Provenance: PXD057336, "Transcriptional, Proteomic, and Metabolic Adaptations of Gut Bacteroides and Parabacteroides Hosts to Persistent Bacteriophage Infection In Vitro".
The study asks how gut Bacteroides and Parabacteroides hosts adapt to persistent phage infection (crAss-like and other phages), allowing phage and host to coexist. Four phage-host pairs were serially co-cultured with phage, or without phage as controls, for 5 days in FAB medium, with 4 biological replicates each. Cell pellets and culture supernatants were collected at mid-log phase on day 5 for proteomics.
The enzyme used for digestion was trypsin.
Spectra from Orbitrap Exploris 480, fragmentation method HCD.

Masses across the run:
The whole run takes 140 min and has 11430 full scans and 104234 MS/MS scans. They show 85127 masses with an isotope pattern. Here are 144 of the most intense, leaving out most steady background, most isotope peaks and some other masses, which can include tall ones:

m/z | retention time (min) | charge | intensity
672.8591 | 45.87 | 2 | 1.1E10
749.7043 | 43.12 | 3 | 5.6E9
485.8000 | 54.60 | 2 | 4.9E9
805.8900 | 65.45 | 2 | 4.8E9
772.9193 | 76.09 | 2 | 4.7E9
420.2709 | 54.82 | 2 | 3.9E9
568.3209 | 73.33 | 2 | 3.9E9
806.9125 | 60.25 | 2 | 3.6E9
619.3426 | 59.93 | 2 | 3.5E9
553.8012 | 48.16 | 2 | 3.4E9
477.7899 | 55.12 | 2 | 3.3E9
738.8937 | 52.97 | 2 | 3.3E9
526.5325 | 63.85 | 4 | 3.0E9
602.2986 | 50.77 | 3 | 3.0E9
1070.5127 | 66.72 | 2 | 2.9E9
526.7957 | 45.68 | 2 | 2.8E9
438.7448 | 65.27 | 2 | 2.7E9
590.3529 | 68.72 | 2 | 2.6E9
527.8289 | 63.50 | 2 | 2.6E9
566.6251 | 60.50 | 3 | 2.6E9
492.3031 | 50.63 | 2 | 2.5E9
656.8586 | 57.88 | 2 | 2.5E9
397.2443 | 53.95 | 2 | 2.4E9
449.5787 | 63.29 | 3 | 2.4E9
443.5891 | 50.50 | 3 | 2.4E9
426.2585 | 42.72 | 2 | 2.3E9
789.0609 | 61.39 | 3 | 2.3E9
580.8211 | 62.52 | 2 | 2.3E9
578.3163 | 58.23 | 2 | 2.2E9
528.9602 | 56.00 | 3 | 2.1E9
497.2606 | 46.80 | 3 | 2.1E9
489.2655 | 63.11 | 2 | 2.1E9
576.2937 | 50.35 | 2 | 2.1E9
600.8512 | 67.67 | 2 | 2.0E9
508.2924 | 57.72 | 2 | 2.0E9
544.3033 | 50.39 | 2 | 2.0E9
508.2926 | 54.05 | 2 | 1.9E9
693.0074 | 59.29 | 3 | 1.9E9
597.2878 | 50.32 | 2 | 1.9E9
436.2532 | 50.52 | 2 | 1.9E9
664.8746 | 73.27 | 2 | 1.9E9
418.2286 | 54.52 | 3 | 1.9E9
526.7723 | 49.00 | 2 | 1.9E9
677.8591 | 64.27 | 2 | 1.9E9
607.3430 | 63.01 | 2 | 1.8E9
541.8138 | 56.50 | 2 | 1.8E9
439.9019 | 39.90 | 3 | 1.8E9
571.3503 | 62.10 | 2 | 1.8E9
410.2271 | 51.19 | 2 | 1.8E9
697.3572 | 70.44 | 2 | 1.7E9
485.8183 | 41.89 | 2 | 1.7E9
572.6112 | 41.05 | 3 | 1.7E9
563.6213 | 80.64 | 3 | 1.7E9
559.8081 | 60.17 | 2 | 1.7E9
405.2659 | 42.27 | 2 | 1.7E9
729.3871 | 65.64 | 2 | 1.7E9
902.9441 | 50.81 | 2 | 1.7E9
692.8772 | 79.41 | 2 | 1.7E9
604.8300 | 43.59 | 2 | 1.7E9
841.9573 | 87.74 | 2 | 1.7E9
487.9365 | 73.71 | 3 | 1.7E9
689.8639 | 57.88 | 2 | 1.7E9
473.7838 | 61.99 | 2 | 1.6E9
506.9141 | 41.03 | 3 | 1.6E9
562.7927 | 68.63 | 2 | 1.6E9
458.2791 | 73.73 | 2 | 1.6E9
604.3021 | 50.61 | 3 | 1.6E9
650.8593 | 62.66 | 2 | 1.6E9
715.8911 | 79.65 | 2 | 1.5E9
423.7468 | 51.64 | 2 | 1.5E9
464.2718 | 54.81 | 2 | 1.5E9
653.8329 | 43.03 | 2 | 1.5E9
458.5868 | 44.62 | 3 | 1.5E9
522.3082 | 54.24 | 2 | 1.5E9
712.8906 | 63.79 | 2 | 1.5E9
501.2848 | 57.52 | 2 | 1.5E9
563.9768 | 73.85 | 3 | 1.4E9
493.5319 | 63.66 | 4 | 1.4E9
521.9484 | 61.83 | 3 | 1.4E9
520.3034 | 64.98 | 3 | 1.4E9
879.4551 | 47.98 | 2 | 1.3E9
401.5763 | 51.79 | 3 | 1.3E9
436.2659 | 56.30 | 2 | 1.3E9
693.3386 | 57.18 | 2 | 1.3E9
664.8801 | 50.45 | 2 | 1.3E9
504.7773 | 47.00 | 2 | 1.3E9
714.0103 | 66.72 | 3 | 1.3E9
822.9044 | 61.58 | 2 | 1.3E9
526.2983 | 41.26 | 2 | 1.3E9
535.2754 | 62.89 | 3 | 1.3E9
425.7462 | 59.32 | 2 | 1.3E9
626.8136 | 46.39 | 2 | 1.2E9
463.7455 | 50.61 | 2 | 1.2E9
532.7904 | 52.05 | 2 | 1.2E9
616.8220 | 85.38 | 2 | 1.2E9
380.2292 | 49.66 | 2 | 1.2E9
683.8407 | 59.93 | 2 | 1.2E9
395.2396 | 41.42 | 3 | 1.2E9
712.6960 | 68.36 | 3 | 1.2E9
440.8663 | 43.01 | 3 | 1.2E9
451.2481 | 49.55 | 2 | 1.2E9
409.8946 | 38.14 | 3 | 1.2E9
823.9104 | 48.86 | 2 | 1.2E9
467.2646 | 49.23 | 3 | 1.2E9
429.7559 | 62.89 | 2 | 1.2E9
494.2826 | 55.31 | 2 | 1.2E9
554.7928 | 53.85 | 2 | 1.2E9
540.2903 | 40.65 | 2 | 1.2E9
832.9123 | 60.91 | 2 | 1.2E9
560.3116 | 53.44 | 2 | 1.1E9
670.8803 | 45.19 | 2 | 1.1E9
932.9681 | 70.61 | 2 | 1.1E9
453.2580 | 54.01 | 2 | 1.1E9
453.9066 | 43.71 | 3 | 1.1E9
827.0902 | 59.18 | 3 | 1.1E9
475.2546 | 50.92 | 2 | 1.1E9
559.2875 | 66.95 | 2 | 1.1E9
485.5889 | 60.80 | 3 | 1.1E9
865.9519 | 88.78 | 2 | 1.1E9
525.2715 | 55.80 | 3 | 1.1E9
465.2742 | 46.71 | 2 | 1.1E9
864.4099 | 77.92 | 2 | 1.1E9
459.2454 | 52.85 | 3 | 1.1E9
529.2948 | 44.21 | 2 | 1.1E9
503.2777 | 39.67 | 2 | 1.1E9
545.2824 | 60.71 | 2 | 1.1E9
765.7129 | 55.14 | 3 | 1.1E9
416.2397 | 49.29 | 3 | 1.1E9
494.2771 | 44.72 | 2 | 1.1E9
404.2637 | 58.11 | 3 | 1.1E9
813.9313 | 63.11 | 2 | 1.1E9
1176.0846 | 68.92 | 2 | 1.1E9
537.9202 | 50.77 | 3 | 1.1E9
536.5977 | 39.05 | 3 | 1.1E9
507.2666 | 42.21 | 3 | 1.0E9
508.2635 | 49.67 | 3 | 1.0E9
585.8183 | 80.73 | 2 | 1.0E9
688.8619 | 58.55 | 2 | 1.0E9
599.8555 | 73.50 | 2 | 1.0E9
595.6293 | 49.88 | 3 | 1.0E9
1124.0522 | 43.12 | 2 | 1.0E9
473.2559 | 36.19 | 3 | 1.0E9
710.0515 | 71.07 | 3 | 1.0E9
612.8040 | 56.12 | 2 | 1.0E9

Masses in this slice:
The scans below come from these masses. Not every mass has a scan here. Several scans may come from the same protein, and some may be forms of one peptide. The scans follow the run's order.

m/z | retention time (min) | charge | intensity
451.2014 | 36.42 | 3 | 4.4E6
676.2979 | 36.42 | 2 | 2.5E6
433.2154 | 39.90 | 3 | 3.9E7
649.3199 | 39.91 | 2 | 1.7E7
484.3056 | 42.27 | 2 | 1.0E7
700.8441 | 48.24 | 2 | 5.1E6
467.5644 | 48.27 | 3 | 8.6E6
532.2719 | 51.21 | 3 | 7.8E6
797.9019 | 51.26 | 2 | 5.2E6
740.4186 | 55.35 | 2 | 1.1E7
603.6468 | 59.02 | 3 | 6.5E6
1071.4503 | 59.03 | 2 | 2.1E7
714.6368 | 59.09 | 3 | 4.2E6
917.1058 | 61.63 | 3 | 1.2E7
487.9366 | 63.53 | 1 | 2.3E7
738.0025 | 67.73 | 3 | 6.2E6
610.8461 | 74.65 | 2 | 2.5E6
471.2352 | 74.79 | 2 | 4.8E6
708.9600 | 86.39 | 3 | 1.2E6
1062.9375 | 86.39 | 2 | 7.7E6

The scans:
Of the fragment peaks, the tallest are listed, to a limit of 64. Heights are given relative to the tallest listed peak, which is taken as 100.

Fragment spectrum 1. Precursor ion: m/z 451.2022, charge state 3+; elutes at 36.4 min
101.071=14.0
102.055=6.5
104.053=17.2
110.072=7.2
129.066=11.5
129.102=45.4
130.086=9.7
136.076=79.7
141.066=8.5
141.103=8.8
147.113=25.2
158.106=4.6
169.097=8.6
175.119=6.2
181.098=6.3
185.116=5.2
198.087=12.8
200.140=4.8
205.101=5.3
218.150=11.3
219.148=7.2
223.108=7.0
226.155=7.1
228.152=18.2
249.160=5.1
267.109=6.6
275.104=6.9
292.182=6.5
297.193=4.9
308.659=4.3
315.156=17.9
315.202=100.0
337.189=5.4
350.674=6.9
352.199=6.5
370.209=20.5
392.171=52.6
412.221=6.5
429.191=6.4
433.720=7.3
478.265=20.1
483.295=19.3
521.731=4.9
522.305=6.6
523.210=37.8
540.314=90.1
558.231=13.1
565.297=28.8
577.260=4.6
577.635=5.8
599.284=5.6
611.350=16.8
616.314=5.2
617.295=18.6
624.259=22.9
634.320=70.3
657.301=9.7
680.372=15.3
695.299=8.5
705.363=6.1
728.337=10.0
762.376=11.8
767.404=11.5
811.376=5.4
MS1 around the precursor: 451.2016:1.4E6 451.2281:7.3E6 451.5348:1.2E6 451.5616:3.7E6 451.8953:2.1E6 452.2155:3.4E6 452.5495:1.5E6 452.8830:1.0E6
Likeliest peptide: YQHEVATMGC(cam)R 0.99
Protein: Anaerobic ribonucleoside-triphosphate reductase (nrdD, A0A6N2UQF2, Bacteroides intestinalis)
Assignments: 101.071 imm(Q); 102.055 imm(E); 104.053 imm(M); 110.072 imm(H); 136.076 imm(Y); 175.119 y1; 275.104 b2-17; 392.171 y3; 429.191 b3; 521.731 y9-18^2; 523.210 y4; 558.231 b4; 624.259 y5; 657.301 b5; 695.299 y6; 728.337 b6; 811.376 b7-18

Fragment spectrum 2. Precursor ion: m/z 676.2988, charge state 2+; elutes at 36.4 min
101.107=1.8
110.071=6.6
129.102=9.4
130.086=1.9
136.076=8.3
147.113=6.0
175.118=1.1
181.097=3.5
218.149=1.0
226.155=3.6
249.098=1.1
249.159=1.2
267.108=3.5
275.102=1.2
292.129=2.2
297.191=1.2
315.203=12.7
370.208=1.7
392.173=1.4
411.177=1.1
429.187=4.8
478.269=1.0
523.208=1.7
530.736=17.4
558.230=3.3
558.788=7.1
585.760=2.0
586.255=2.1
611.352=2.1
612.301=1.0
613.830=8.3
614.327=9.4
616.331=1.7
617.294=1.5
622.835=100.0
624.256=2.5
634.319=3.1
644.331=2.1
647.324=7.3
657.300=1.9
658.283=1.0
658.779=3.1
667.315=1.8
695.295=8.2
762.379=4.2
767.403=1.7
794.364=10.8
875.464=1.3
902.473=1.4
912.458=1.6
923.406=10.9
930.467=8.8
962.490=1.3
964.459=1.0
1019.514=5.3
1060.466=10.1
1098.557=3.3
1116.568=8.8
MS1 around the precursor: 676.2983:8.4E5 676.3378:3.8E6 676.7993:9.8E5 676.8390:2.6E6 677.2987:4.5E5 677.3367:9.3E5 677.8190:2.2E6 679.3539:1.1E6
Same neutral mass as scan 1, at another charge and at about the same time. Shared peaks include scan 1's b3, b4, b5, y1, y3, y4, y5 and y6.
Likeliest peptide: YQHEVATMGC(cam)R 0.99
Protein: Anaerobic ribonucleoside-triphosphate reductase (nrdD, A0A6N2UQF2, Bacteroides intestinalis)
Assignments: 110.071 imm(H); 136.076 imm(Y); 175.118 y1; 275.102 b2-17; 292.129 b2; 392.173 y3; 411.177 b3-18; 429.187 b3; 523.208 y4; 530.736 y9^2; 558.230 b4; 585.760 y10-18^2; 586.255 y10-17^2; 624.256 y5; 657.300 b5; 695.295 y6; 794.364 y7; 923.406 y8; 1060.466 y9

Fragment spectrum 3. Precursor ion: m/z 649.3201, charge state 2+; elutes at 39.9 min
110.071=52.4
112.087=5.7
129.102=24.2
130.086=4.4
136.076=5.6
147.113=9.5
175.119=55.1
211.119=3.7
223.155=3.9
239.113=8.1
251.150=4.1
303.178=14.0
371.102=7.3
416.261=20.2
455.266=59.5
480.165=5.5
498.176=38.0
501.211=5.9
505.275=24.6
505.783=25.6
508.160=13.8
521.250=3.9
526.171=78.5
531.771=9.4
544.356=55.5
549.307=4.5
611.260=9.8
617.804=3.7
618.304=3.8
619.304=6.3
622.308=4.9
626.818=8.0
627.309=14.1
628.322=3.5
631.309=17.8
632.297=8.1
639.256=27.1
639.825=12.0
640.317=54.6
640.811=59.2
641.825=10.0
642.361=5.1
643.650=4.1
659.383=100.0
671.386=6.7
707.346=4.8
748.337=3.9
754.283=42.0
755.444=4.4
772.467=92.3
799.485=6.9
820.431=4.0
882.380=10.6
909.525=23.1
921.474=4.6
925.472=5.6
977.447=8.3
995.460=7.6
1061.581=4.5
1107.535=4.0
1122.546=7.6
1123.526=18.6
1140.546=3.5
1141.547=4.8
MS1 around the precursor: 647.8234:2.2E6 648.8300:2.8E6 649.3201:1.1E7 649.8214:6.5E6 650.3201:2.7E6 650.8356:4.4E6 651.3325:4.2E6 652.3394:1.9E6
Likeliest peptide: C(pyrocam)GSTHIDKLQR 0.75 or anything else 0.25
Protein: Anaerobic ribonucleoside-triphosphate reductase (nrdD, A0A6N2UQF2, Bacteroides intestinalis), if the peptide is right
Assignments: 110.071 imm(H); 112.087 imm(R-17); 175.119 y1; 211.119 internal TH-28; 223.155 internal HI-28; 239.113 internal TH; 251.150 internal HI; 303.178 y2; 371.102 b4-18; 416.261 y3; 455.266 y7^2; 498.176 a5; 508.160 b5-18; 526.171 b5; 544.356 y4; 549.307 y9^2; 611.260 a6; 639.256 b6; 640.317 prec-18^2; 640.811 prec-17^2; 642.361 y5-17; 659.383 y5; 754.283 b7; 755.444 y6-17; 772.467 y6; 882.380 b8; 909.525 y7; 977.447 b9-18; 995.460 b9; 1123.526 b10

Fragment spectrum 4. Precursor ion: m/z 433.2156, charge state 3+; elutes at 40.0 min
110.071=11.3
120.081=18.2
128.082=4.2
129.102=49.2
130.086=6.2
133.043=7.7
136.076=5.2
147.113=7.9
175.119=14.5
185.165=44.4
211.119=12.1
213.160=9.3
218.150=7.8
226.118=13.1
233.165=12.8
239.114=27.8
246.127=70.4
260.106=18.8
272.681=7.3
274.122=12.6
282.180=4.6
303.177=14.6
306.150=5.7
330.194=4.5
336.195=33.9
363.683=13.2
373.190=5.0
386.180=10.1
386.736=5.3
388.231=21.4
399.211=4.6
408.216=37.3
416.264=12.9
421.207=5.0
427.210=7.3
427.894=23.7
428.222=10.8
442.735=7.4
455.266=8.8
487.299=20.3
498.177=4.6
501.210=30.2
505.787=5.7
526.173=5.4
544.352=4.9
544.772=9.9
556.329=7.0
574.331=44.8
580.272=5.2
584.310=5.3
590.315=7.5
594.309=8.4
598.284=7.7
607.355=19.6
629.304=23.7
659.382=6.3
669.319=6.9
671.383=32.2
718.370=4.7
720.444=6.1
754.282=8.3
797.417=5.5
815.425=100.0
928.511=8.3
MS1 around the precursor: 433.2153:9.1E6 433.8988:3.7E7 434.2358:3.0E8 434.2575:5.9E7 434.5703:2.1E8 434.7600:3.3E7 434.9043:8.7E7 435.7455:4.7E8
Likeliest peptide: C(pyrocam)GSTHIDKLQR 0.40 or anything else 0.60
Protein: Anaerobic ribonucleoside-triphosphate reductase (nrdD, A0A6N2UQF2, Bacteroides intestinalis), if the peptide is right
Assignments: 110.071 imm(H); 175.119 y1; 272.681 y4^2; 303.177 y2; 330.194 y5^2; 386.736 y6^2; 416.264 y3; 427.210 prec-18^3; 455.266 y7^2; 498.177 a5; 505.787 y8^2; 526.173 b5; 544.352 y4; 659.382 y5; 754.282 b7

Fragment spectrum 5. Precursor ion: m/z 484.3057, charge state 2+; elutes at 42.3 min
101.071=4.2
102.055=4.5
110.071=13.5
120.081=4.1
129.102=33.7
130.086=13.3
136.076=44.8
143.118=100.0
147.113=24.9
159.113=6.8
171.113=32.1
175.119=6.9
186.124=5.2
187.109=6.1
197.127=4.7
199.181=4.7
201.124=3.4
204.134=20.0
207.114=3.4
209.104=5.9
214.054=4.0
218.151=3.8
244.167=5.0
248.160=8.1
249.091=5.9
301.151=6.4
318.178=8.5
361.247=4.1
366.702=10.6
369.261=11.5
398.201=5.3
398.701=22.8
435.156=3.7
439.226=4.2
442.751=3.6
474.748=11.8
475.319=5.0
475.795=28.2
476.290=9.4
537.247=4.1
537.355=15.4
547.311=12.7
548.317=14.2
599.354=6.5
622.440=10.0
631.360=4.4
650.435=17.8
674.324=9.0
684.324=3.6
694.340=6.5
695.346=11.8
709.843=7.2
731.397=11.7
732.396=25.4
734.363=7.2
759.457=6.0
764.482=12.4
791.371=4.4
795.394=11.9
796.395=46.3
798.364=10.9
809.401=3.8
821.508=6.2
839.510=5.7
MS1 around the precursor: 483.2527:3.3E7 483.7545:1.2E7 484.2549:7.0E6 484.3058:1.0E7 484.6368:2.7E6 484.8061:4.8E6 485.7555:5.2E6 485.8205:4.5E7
Likeliest peptide: KPRPQITK 0.70 or anything else 0.30
Protein: Virulence-associated outer membrane protein Vir-90 (bfrD, A0A8D9L8Q7, Parabacteroides distasonis), if the peptide is right
Assignments: 101.071 imm(Q); 129.102 y1-18; 130.086 y1-17; 147.113 y1; 248.160 y2; 361.247 y3; 475.795 prec-17^2; 839.510 y7

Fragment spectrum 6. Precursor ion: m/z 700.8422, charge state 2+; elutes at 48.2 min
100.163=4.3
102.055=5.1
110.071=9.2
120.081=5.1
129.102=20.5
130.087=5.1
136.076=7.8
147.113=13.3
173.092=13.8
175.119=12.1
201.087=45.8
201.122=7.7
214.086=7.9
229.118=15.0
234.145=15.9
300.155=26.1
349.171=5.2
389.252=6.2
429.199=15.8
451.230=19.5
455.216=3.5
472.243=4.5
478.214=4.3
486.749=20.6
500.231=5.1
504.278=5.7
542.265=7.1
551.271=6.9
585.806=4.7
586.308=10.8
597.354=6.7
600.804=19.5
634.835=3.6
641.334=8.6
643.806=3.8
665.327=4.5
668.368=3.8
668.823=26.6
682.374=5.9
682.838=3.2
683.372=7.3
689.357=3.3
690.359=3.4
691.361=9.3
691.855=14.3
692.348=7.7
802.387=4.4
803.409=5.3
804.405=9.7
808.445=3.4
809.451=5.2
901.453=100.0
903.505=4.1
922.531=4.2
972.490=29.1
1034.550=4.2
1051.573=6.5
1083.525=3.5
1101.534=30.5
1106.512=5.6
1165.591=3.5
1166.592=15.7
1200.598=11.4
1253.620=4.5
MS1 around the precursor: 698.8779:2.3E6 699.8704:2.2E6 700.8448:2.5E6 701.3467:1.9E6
Likeliest peptide: AEVEAPYHDLTR 0.99
Protein: Anaerobic ribonucleoside-triphosphate reductase (nrdD, A0A6N2UQF2, Bacteroides intestinalis)
Assignments: 102.055 imm(E); 110.071 imm(H); 136.076 imm(Y); 173.092 a2; 175.119 y1; 201.087 b2; 201.122 internal EV-28; 229.118 internal EV; 300.155 b3; 389.252 y3; 429.199 b4; 451.230 y7^2; 472.243 a5; 486.749 y8^2; 500.231 b5; 504.278 y4; 542.265 y9-18^2; 551.271 y9^2; 600.804 y10^2; 641.334 y5; 665.327 y11^2; 804.405 y6; 901.453 y7; 972.490 y8; 1083.525 y9-18; 1101.534 y9; 1200.598 y10

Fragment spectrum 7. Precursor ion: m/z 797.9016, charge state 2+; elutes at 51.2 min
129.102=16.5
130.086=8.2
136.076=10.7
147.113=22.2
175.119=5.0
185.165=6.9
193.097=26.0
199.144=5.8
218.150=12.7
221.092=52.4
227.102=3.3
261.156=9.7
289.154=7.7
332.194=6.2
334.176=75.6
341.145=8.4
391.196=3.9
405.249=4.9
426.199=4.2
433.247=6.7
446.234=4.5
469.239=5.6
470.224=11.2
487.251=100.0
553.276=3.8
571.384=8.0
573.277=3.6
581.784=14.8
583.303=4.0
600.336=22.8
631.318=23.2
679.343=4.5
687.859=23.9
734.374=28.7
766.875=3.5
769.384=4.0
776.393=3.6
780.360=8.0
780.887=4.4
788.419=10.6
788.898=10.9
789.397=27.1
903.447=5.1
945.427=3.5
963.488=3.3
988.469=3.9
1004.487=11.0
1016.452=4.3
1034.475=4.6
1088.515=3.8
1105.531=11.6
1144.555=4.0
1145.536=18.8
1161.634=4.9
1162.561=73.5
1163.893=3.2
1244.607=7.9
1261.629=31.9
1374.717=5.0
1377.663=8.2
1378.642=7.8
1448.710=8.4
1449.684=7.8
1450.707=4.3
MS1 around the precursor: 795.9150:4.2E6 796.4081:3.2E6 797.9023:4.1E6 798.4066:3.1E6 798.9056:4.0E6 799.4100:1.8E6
Likeliest peptide: GYLVGTTDRWNNAK 0.99
Protein: Anaerobic ribonucleoside-triphosphate reductase (nrdD, A0A6N2UQF2, Bacteroides intestinalis)
Assignments: 129.102 y1-18; 130.086 y1-17; 136.076 imm(Y); 147.113 y1; 193.097 a2; 218.150 y2; 221.092 b2; 332.194 y3; 334.176 b3; 405.249 a4; 433.247 b4; 446.234 y4; 553.276 y9^2; 573.277 y10-17^2; 581.784 y10^2; 631.318 y11^2; 679.343 y12-17^2; 687.859 y12^2; 769.384 y13^2; 788.419 y6; 788.898 prec-18^2; 789.397 prec-17^2; 903.447 y7; 963.488 b9; 1004.487 y8; 1088.515 y9-17; 1105.531 y9; 1144.555 y10-18; 1145.536 y10-17; 1162.561 y10; 1244.607 y11-17; 1261.629 y11; 1374.717 y12; 1377.663 b12; 1448.710 b13

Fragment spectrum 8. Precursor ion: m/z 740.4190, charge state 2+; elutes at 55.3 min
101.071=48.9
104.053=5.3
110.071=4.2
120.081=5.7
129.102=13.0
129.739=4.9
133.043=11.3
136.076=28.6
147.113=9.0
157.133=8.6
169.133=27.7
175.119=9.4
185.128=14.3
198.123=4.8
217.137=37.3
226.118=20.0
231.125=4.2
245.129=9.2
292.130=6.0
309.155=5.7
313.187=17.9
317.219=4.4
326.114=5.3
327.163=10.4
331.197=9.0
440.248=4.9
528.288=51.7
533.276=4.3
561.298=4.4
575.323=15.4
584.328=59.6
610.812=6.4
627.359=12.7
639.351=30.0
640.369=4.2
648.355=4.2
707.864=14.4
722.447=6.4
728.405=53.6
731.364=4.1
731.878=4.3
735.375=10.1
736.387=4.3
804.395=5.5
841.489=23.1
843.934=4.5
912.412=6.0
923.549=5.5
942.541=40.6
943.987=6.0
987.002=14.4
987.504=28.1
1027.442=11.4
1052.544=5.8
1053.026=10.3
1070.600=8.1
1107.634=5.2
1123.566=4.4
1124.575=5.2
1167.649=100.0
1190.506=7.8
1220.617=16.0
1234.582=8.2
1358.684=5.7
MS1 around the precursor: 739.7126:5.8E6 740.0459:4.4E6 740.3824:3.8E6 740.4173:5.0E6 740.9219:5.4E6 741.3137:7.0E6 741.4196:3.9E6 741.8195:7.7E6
Likeliest peptide: LAQPQTITVPAGQR 0.99
Protein: FecR family protein (DWW10_12215, A0A412Y7S6, Bacteroides intestinalis)
Assignments: 101.071 imm(Q); 157.133 a2; 175.119 y1; 185.128 b2; 198.123 internal QP-28; 226.118 internal QP; 313.187 b3; 440.248 internal PQTI; 528.288 y5; 575.323 y11-18^2; 584.328 y11^2; 627.359 y6; 639.351 b6; 640.369 internal PQTITV; 648.355 y12^2; 728.405 y7; 841.489 y8; 942.541 y9; 1070.600 y10; 1167.649 y11
Likely co-fragmented peptide: AGYYDGMETYPSK (2+, m/z 741.32): 147.113 y1; 292.130 b3; 331.197 y3; 912.412 y8; 1027.442 y9; 1190.506 y10

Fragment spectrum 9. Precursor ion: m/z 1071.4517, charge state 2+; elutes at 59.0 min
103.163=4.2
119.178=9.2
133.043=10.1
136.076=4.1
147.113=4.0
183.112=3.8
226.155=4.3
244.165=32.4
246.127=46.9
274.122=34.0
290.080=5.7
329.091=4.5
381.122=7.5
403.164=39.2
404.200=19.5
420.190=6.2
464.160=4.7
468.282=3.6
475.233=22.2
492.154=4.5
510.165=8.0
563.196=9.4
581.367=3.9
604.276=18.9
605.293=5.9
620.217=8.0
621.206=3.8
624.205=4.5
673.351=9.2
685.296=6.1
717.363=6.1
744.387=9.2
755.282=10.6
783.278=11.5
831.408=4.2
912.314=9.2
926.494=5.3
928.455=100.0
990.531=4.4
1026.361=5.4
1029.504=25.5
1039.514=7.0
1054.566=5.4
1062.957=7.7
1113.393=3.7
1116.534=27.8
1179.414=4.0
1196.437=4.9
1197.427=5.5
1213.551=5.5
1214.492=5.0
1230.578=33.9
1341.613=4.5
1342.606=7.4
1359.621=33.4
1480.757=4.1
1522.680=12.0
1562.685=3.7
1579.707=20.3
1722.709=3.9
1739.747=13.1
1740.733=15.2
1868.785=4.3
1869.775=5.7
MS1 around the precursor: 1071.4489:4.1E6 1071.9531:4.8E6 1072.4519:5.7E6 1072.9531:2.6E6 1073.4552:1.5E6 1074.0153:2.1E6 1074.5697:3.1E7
Likeliest peptide: C(cam)LEC(cam)GYENSTPNLEAC(cam)PK 0.99
Protein: Anaerobic ribonucleoside-triphosphate reductase (nrdD, A0A6N2UQF2, Bacteroides intestinalis)
Assignments: 133.043 a1; 136.076 imm(Y); 147.113 y1; 226.155 y2-18; 244.165 y2; 246.127 a2; 274.122 b2; 290.080 internal EC(cam); 381.122 internal C(cam)GY; 403.164 b3; 404.200 y3; 475.233 y4; 510.165 internal EC(cam)GY; 563.196 b4; 604.276 y5; 620.217 b5; 685.296 internal PNLEAC(cam); 717.363 y6; 755.282 a6; 783.278 b6; 831.408 y7; 912.314 b7; 928.455 y8; 1026.361 b8; 1029.504 y9; 1113.393 b9; 1116.534 y10; 1196.437 b10-18; 1197.427 b10-17; 1213.551 y11-17; 1230.578 y11; 1341.613 y12-18; 1342.606 y12-18 13C; 1359.621 y12; 1522.680 y13; 1562.685 y14-17; 1579.707 y14; 1722.709 y15-17; 1739.747 y15; 1868.785 y16; 1869.775 y16 13C

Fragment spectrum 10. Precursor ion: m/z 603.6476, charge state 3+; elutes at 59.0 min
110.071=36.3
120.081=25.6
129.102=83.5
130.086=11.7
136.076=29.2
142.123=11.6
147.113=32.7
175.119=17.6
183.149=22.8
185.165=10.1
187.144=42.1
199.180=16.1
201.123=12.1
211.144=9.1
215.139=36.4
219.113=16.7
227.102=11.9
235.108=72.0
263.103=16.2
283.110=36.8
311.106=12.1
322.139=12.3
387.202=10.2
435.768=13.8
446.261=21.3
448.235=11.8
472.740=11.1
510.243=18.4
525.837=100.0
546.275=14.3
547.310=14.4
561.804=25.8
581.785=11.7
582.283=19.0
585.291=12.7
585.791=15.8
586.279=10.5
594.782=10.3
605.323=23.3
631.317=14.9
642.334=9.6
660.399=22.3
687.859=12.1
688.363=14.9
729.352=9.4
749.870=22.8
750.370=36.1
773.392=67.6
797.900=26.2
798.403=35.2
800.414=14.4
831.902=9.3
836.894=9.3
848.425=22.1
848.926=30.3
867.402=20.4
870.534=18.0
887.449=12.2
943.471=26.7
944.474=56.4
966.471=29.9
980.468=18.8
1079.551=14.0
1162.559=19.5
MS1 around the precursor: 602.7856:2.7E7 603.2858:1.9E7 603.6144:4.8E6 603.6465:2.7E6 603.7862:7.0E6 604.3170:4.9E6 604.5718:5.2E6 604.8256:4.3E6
Relative to scan 7, this peptide measures about 214.13 Da heavier. The peaks in common include scan 7's y1, y10, y10^2, y11^2 and y12^2.
Likeliest peptide: ITGYLVGTTDRWNNAK 0.90
Protein: Anaerobic ribonucleoside-triphosphate reductase (nrdD, A0A6N2UQF2, Bacteroides intestinalis)
Assignments: 129.102 y1-18; 130.086 y1-17; 136.076 imm(Y); 147.113 y1; 187.144 a2; 201.123 y2-17; 215.139 b2; 581.785 y10^2; 631.317 y11^2; 687.859 y12^2; 688.363 y12^2 13C; 797.900 y14^2; 798.403 y14^2 13C; 848.425 y15^2; 848.926 y15^2 13C; 1162.559 y10

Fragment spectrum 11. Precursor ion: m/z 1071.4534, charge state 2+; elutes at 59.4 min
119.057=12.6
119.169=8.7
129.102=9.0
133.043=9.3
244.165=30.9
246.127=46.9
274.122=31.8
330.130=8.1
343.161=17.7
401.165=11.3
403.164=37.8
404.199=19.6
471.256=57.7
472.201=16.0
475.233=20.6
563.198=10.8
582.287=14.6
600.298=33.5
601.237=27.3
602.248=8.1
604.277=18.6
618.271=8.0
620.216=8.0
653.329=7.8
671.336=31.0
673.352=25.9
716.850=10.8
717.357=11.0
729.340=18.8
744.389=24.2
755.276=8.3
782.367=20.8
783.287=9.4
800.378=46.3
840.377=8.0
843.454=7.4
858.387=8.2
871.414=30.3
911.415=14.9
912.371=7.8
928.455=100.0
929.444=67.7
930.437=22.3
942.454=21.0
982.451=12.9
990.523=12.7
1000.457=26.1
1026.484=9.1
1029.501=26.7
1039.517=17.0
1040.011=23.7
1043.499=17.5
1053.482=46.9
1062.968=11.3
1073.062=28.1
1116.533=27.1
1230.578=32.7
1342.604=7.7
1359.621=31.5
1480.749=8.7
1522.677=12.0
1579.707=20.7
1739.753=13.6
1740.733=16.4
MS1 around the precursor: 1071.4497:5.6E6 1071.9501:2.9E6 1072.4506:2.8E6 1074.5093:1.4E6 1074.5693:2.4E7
The same precursor as scan 9 and at about the same time. Shared peaks include scan 9's y8, y9, y10, y11, y12, y13, y14 and y15.
Likeliest peptide: C(cam)LEC(cam)GYENSTPNLEAC(cam)PK 0.99
Protein: Anaerobic ribonucleoside-triphosphate reductase (nrdD, A0A6N2UQF2, Bacteroides intestinalis)
Assignments: 129.102 y1-18; 133.043 a1; 244.165 y2; 246.127 a2; 274.122 b2; 403.164 b3; 404.199 y3; 475.233 y4; 563.198 b4; 604.277 y5; 620.216 b5; 717.357 y6; 783.287 b6; 928.455 y8; 1029.501 y9; 1116.533 y10; 1230.578 y11; 1342.604 y12-17; 1359.621 y12; 1522.677 y13; 1579.707 y14; 1739.753 y15

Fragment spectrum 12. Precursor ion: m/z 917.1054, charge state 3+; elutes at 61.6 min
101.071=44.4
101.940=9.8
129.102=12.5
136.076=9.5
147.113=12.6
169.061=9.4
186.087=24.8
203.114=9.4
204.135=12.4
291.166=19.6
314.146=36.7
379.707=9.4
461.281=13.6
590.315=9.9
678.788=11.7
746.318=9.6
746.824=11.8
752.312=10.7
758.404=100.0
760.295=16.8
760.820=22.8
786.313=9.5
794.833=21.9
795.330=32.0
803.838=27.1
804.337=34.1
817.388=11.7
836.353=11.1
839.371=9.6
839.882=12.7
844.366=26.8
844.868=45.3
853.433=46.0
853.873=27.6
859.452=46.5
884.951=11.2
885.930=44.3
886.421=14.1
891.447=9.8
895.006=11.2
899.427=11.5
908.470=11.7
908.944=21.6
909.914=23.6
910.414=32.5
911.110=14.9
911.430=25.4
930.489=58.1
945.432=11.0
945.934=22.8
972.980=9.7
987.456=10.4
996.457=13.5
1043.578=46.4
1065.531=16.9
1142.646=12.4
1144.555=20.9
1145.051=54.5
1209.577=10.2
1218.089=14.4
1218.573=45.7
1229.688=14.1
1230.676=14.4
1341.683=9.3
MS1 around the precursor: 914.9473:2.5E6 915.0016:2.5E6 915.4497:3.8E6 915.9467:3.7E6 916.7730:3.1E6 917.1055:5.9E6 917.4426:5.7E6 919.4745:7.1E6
Likeliest peptide: ANQFSEQYHHN(deam)YSVLATPAEGLSGK 0.80 or anything else 0.20
Protein: Anaerobic ribonucleoside-triphosphate reductase (nrdD, A0A6N2UQF2, Bacteroides intestinalis), if the peptide is right
Assignments: 101.071 imm(Q); 129.102 y1-18; 136.076 imm(Y); 147.113 y1; 169.061 b2-17; 186.087 b2; 204.135 y2; 291.166 y3; 314.146 b3; 379.707 y8^2; 461.281 y5; 590.315 y6; 752.312 b12-17^2; 758.404 y8; 760.820 b12^2; 795.330 b13-18^2; 804.337 b13^2; 844.868 b14-18^2; 853.873 b14^2; 859.452 y9; 891.447 y17^2; 910.414 b15^2; 911.110 prec-18^3; 911.430 prec-17^3; 930.489 y10; 945.934 b16^2; 972.980 y18^2; 987.456 b17-18^2; 996.457 b17^2; 1043.578 y11; 1142.646 y12; 1145.051 y21^2; 1209.577 y22-18^2; 1218.573 y22^2; 1229.688 y13

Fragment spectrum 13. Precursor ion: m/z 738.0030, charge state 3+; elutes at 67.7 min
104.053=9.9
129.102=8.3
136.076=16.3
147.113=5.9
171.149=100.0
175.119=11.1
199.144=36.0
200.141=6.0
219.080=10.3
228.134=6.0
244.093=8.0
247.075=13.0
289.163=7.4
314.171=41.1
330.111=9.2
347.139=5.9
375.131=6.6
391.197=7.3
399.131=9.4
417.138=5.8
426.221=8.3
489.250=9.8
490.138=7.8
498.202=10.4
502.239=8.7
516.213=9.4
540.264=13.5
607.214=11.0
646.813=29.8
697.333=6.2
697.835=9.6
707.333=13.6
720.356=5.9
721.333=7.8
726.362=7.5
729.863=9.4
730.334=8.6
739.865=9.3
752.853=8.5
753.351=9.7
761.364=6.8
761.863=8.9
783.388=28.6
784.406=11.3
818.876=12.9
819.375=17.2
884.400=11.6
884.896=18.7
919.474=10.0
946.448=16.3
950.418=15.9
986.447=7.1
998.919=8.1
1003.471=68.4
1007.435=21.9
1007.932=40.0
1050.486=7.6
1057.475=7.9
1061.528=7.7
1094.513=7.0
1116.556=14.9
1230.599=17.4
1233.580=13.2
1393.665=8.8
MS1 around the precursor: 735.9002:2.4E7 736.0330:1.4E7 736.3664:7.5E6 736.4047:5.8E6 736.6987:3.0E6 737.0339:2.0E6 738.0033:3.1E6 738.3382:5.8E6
Likeliest peptide: VVDMMDQYNIGYGSVNHNR 0.99
Protein: Anaerobic ribonucleoside-triphosphate reductase (nrdD, A0A6N2UQF2, Bacteroides intestinalis)
Assignments: 104.053 imm(M); 136.076 imm(Y); 171.149 a2; 175.119 y1; 199.144 b2; 200.141 internal NI-28; 219.080 internal DM-28; 228.134 internal NI; 244.093 internal DQ; 247.075 internal DM; 289.163 y2; 314.171 b3; 375.131 internal MDQ; 391.197 internal YNI; 426.221 y3; 502.239 y9^2; 540.264 y4; 697.333 y12^2; 697.835 y12^2 13C; 726.362 y6; 752.853 y13-17^2; 753.351 y13-17^2 13C; 761.364 y13^2; 761.863 y13^2 13C; 783.388 y7; 818.876 y14^2; 819.375 y14^2 13C; 884.400 y15^2; 884.896 y15^2 13C; 946.448 y8; 986.447 y9-17; 998.919 y17-17^2; 1003.471 y9; 1007.435 y17^2; 1007.932 y17^2 13C; 1116.556 y10; 1230.599 y11; 1393.665 y12

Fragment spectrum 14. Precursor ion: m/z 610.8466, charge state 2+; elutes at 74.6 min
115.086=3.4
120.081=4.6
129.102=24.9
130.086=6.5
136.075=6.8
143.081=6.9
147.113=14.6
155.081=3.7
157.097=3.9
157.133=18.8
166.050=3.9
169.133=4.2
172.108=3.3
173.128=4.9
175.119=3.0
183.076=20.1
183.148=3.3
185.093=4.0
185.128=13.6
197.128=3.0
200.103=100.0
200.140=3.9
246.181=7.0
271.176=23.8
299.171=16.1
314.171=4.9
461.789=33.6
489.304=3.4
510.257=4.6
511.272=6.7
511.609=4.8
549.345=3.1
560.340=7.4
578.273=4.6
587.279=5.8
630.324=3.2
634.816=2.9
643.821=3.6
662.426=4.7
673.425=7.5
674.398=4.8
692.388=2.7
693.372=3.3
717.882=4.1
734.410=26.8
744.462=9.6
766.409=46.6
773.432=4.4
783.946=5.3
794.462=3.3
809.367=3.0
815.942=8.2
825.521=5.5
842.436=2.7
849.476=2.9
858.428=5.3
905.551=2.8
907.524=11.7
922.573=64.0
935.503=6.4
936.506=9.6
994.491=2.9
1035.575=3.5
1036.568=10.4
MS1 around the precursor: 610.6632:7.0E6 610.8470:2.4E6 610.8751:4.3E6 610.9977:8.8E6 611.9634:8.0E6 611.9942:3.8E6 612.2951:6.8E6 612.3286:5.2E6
Likeliest peptide: ALEYALAASALK 0.99
Protein: 2-dehydro-3-deoxygluconokinase (kdgK_1, A0A6N2T4C3, Bacteroides intestinalis)
Assignments: 129.102 y1-18; 130.086 y1-17; 136.075 imm(Y); 147.113 y1; 157.133 a2; 185.128 b2; 314.171 b3; 489.304 y5; 560.340 y6; 673.425 y7; 744.462 y8; 907.524 y9; 1036.568 y10
Likely co-fragmented peptide: AAGVPPLQLINK (2+, m/z 610.87): 143.081 b2; 200.103 b3; 299.171 b4; 825.521 y7; 922.573 y8

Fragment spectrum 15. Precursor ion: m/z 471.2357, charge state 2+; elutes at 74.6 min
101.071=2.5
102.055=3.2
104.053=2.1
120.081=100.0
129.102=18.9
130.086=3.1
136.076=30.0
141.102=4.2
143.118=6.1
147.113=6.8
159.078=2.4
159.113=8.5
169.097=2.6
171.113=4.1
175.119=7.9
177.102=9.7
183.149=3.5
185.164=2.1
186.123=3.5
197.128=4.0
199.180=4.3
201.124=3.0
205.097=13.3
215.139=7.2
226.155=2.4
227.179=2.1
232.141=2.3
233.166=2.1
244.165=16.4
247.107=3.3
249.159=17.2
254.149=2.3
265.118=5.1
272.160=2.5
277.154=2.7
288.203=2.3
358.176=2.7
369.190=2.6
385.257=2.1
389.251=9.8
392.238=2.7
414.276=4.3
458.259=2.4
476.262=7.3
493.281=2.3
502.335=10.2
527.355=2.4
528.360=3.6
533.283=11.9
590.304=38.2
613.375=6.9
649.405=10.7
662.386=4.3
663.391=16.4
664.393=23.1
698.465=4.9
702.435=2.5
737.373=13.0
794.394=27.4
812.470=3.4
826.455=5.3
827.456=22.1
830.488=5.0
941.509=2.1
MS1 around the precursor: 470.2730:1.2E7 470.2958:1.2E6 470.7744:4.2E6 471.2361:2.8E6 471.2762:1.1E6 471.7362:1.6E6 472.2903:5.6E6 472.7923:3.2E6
Likeliest peptide: FGFGGPFGR 0.99
Protein: Uncharacterized protein (HMPREF2531_03439, A0A139L2W4, Bacteroides intestinalis)
Assignments: 120.081 imm(F); 175.119 y1; 177.102 a2; 205.097 b2; 232.141 y2; 369.190 y7^2; 476.262 y4; 533.283 y5; 590.304 y6; 737.373 y7; 794.394 y8

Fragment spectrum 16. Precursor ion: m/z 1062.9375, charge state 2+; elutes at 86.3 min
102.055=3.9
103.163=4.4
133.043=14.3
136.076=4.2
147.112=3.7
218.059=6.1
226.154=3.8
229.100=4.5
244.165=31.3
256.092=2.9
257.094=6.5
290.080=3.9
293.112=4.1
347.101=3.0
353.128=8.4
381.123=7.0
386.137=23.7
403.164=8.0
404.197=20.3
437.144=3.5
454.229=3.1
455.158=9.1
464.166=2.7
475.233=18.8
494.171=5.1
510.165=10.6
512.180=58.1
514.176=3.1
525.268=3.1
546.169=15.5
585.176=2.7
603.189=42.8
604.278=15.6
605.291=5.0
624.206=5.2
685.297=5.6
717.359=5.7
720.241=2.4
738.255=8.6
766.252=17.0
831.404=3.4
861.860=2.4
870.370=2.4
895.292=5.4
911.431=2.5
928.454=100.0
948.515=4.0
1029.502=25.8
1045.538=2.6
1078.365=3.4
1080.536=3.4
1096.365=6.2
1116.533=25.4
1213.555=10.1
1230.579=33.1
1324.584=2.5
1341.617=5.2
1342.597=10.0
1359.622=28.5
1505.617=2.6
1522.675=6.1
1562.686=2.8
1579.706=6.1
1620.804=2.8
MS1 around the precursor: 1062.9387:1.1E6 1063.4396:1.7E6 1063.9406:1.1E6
Relative to scan 9, the neutral mass is about 17.03 Da lighter. Recurring here: that scan's y7, y8, y9, y10, y11, y12, y13 and y14. Shifted by that mass: scan 9's b2 to 257.094, b3 to 386.137, b4 to 546.169, b5 to 603.189, b6 to 766.252.
Likeliest peptide: C(pyrocam)LEC(cam)GYENSTPNLEAC(cam)PK 0.75 or anything else 0.25
Protein: Anaerobic ribonucleoside-triphosphate reductase (nrdD, A0A6N2UQF2, Bacteroides intestinalis), if the peptide is right
Assignments: 102.055 imm(E); 133.043 imm(C(cam)); 136.076 imm(Y); 147.112 y1; 218.059 internal C(cam)G; 226.154 y2-18; 229.100 a2; 244.165 y2; 257.094 b2; 290.080 internal EC(cam); 293.112 internal YE; 347.101 internal EC(cam)G; 381.123 internal C(cam)GY; 386.137 b3; 403.164 internal LEC(cam); 404.197 y3; 454.229 internal PNLE; 475.233 y4; 510.165 internal EC(cam)GY; 525.268 internal PNLEA; 546.169 b4; 585.176 b5-18; 603.189 b5; 604.278 y5; 685.297 internal PNLEAC(cam); 717.359 y6; 738.255 a6; 766.252 b6; 831.404 y7; 861.860 y15-17^2; 870.370 y15^2; 895.292 b7; 911.431 y8-17; 928.454 y8; 1029.502 y9; 1078.365 b9-18; 1096.365 b9; 1116.533 y10; 1213.555 y11-17; 1230.579 y11; 1341.617 y12-18; 1342.597 y12-17; 1359.622 y12; 1522.675 y13; 1562.686 y14-17; 1579.706 y14

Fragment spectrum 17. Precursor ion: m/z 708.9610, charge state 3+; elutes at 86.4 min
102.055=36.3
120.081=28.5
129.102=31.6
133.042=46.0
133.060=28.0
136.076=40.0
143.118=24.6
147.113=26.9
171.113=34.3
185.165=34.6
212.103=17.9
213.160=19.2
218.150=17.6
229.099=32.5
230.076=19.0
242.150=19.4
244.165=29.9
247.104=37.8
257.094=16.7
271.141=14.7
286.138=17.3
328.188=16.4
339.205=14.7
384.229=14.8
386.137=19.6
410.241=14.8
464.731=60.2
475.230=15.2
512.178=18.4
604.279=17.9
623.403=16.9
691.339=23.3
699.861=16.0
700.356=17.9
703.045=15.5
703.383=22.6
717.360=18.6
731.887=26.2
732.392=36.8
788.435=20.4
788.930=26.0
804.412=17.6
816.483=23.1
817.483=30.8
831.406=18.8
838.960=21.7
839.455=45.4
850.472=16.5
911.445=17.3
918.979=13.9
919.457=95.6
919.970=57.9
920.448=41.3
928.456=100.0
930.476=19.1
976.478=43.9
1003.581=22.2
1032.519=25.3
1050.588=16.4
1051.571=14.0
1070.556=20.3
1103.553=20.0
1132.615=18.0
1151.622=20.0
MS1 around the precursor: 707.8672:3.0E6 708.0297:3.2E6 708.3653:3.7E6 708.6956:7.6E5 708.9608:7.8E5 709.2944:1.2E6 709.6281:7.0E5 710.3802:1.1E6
Relative to scan 9, this peptide measures about 17.03 Da lighter. Shared peaks include that scan's y1, y2, y4, y5, y6, y7 and y8. Shifted by that mass: scan 9's b2 to 257.094, b3 to 386.137.
Likeliest peptide: C(pyrocam)LEC(cam)GYENSTPNLEAC(cam)PK 0.75 or anything else 0.25
Protein: Anaerobic ribonucleoside-triphosphate reductase (nrdD, A0A6N2UQF2, Bacteroides intestinalis), if the peptide is right
Assignments: 102.055 imm(E); 129.102 y1-18; 133.042 imm(C(cam)); 136.076 imm(Y); 147.113 y1; 229.099 a2; 244.165 y2; 257.094 b2; 286.138 internal STP; 386.137 b3; 464.731 y8^2; 475.230 y4; 604.279 y5; 717.360 y6; 831.406 y7; 928.456 y8

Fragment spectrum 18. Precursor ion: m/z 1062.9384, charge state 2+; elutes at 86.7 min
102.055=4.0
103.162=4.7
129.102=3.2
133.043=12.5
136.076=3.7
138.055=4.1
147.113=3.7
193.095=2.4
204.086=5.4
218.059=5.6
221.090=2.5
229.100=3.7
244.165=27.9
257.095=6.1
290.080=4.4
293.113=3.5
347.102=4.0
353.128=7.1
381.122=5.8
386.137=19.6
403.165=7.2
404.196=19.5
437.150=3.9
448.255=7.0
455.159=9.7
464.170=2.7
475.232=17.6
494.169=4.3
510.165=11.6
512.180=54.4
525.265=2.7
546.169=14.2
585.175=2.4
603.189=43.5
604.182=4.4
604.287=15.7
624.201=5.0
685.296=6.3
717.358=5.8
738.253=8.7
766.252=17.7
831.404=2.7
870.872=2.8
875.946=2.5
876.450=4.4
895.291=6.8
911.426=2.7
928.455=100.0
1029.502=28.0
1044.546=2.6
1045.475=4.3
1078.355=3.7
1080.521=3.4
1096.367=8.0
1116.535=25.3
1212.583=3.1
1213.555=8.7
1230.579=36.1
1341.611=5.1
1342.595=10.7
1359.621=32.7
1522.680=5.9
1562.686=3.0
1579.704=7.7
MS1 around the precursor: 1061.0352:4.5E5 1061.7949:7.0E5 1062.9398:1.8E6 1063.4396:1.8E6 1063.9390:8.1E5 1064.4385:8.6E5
Against scan 9, the neutral mass is about 17.03 Da lighter. Shared peaks include that scan's y7, y8, y9, y10, y11, y12, y13 and y14. Shifted by that mass: that scan's b2 to 257.095, b3 to 386.137, b4 to 546.169, b5 to 603.189, b6 to 766.252.
Likeliest peptide: C(pyrocam)LEC(cam)GYENSTPNLEAC(cam)PK 0.75 or anything else 0.25
Protein: Anaerobic ribonucleoside-triphosphate reductase (nrdD, A0A6N2UQF2, Bacteroides intestinalis), if the peptide is right
Assignments: 102.055 imm(E); 129.102 y1-18; 133.043 imm(C(cam)); 136.076 imm(Y); 147.113 y1; 193.095 internal GY-28; 218.059 internal C(cam)G; 221.090 internal GY; 229.100 a2; 244.165 y2; 257.095 b2; 290.080 internal EC(cam); 293.113 internal YE; 347.102 internal EC(cam)G; 381.122 internal C(cam)GY; 386.137 b3; 403.165 internal LEC(cam); 404.196 y3; 475.232 y4; 510.165 internal EC(cam)GY; 525.265 internal PNLEA; 546.169 b4; 585.175 b5-18; 603.189 b5; 685.296 internal PNLEAC(cam); 717.358 y6; 738.253 a6; 766.252 b6; 831.404 y7; 895.291 b7; 911.426 y8-17; 928.455 y8; 1029.502 y9; 1078.355 b9-18; 1096.367 b9; 1116.535 y10; 1213.555 y11-17; 1230.579 y11; 1341.611 y12-18; 1342.595 y12-17; 1359.621 y12; 1522.680 y13; 1562.686 y14-17; 1579.704 y14

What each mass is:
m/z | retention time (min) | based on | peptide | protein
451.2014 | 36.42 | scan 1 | YQHEVATMGC(cam)R | nrdD
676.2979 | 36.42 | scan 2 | YQHEVATMGC(cam)R | nrdD
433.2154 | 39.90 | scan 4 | C(pyrocam)GSTHIDKLQR (only a guess) | nrdD, if the peptide is right
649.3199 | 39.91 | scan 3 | C(pyrocam)GSTHIDKLQR (uncertain) | nrdD, if the peptide is right
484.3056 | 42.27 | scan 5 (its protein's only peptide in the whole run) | KPRPQITK (uncertain) | bfrD, if the peptide is right (rests on one peptide)
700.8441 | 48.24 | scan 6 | AEVEAPYHDLTR | nrdD
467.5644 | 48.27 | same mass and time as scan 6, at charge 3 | AEVEAPYHDLTR | nrdD
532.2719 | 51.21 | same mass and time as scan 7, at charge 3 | GYLVGTTDRWNNAK | nrdD
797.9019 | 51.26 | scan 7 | GYLVGTTDRWNNAK | nrdD
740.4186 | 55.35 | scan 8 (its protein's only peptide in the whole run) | LAQPQTITVPAGQR | FecR family protein (A0A412Y7S6) (rests on one peptide)
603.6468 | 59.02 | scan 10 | ITGYLVGTTDRWNNAK | nrdD
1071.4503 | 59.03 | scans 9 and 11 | C(cam)LEC(cam)GYENSTPNLEAC(cam)PK | nrdD
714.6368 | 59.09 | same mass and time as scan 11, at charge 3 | C(cam)LEC(cam)GYENSTPNLEAC(cam)PK | nrdD
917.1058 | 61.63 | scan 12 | ANQFSEQYHHN(deam)YSVLATPAEGLSGK (uncertain) | nrdD, if the peptide is right
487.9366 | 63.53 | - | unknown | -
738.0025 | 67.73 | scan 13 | VVDMMDQYNIGYGSVNHNR | nrdD
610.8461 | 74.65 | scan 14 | ALEYALAASALK | 2-dehydro-3-deoxygluconokinase (A0A6N2T4C3)
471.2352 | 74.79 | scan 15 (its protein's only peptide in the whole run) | FGFGGPFGR | Uncharacterized protein (A0A139L2W4) (rests on one peptide)
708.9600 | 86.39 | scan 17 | C(pyrocam)LEC(cam)GYENSTPNLEAC(cam)PK (uncertain) | nrdD, if the peptide is right
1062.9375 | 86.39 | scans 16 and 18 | C(pyrocam)LEC(cam)GYENSTPNLEAC(cam)PK (uncertain) | nrdD, if the peptide is right

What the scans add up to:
- Scans 1, 2, 6, 7, 9, 10, 11 and 13: 6 peptides of Anaerobic ribonucleoside-triphosphate reductase (nrdD, A0A6N2UQF2, Bacteroides intestinalis). These scans cover residues 407-417, 625-636, 659-677, 680-697 and 709-724 of its 735 residues. Scans 3, 4, 12, 16, 17 and 18 may belong here too.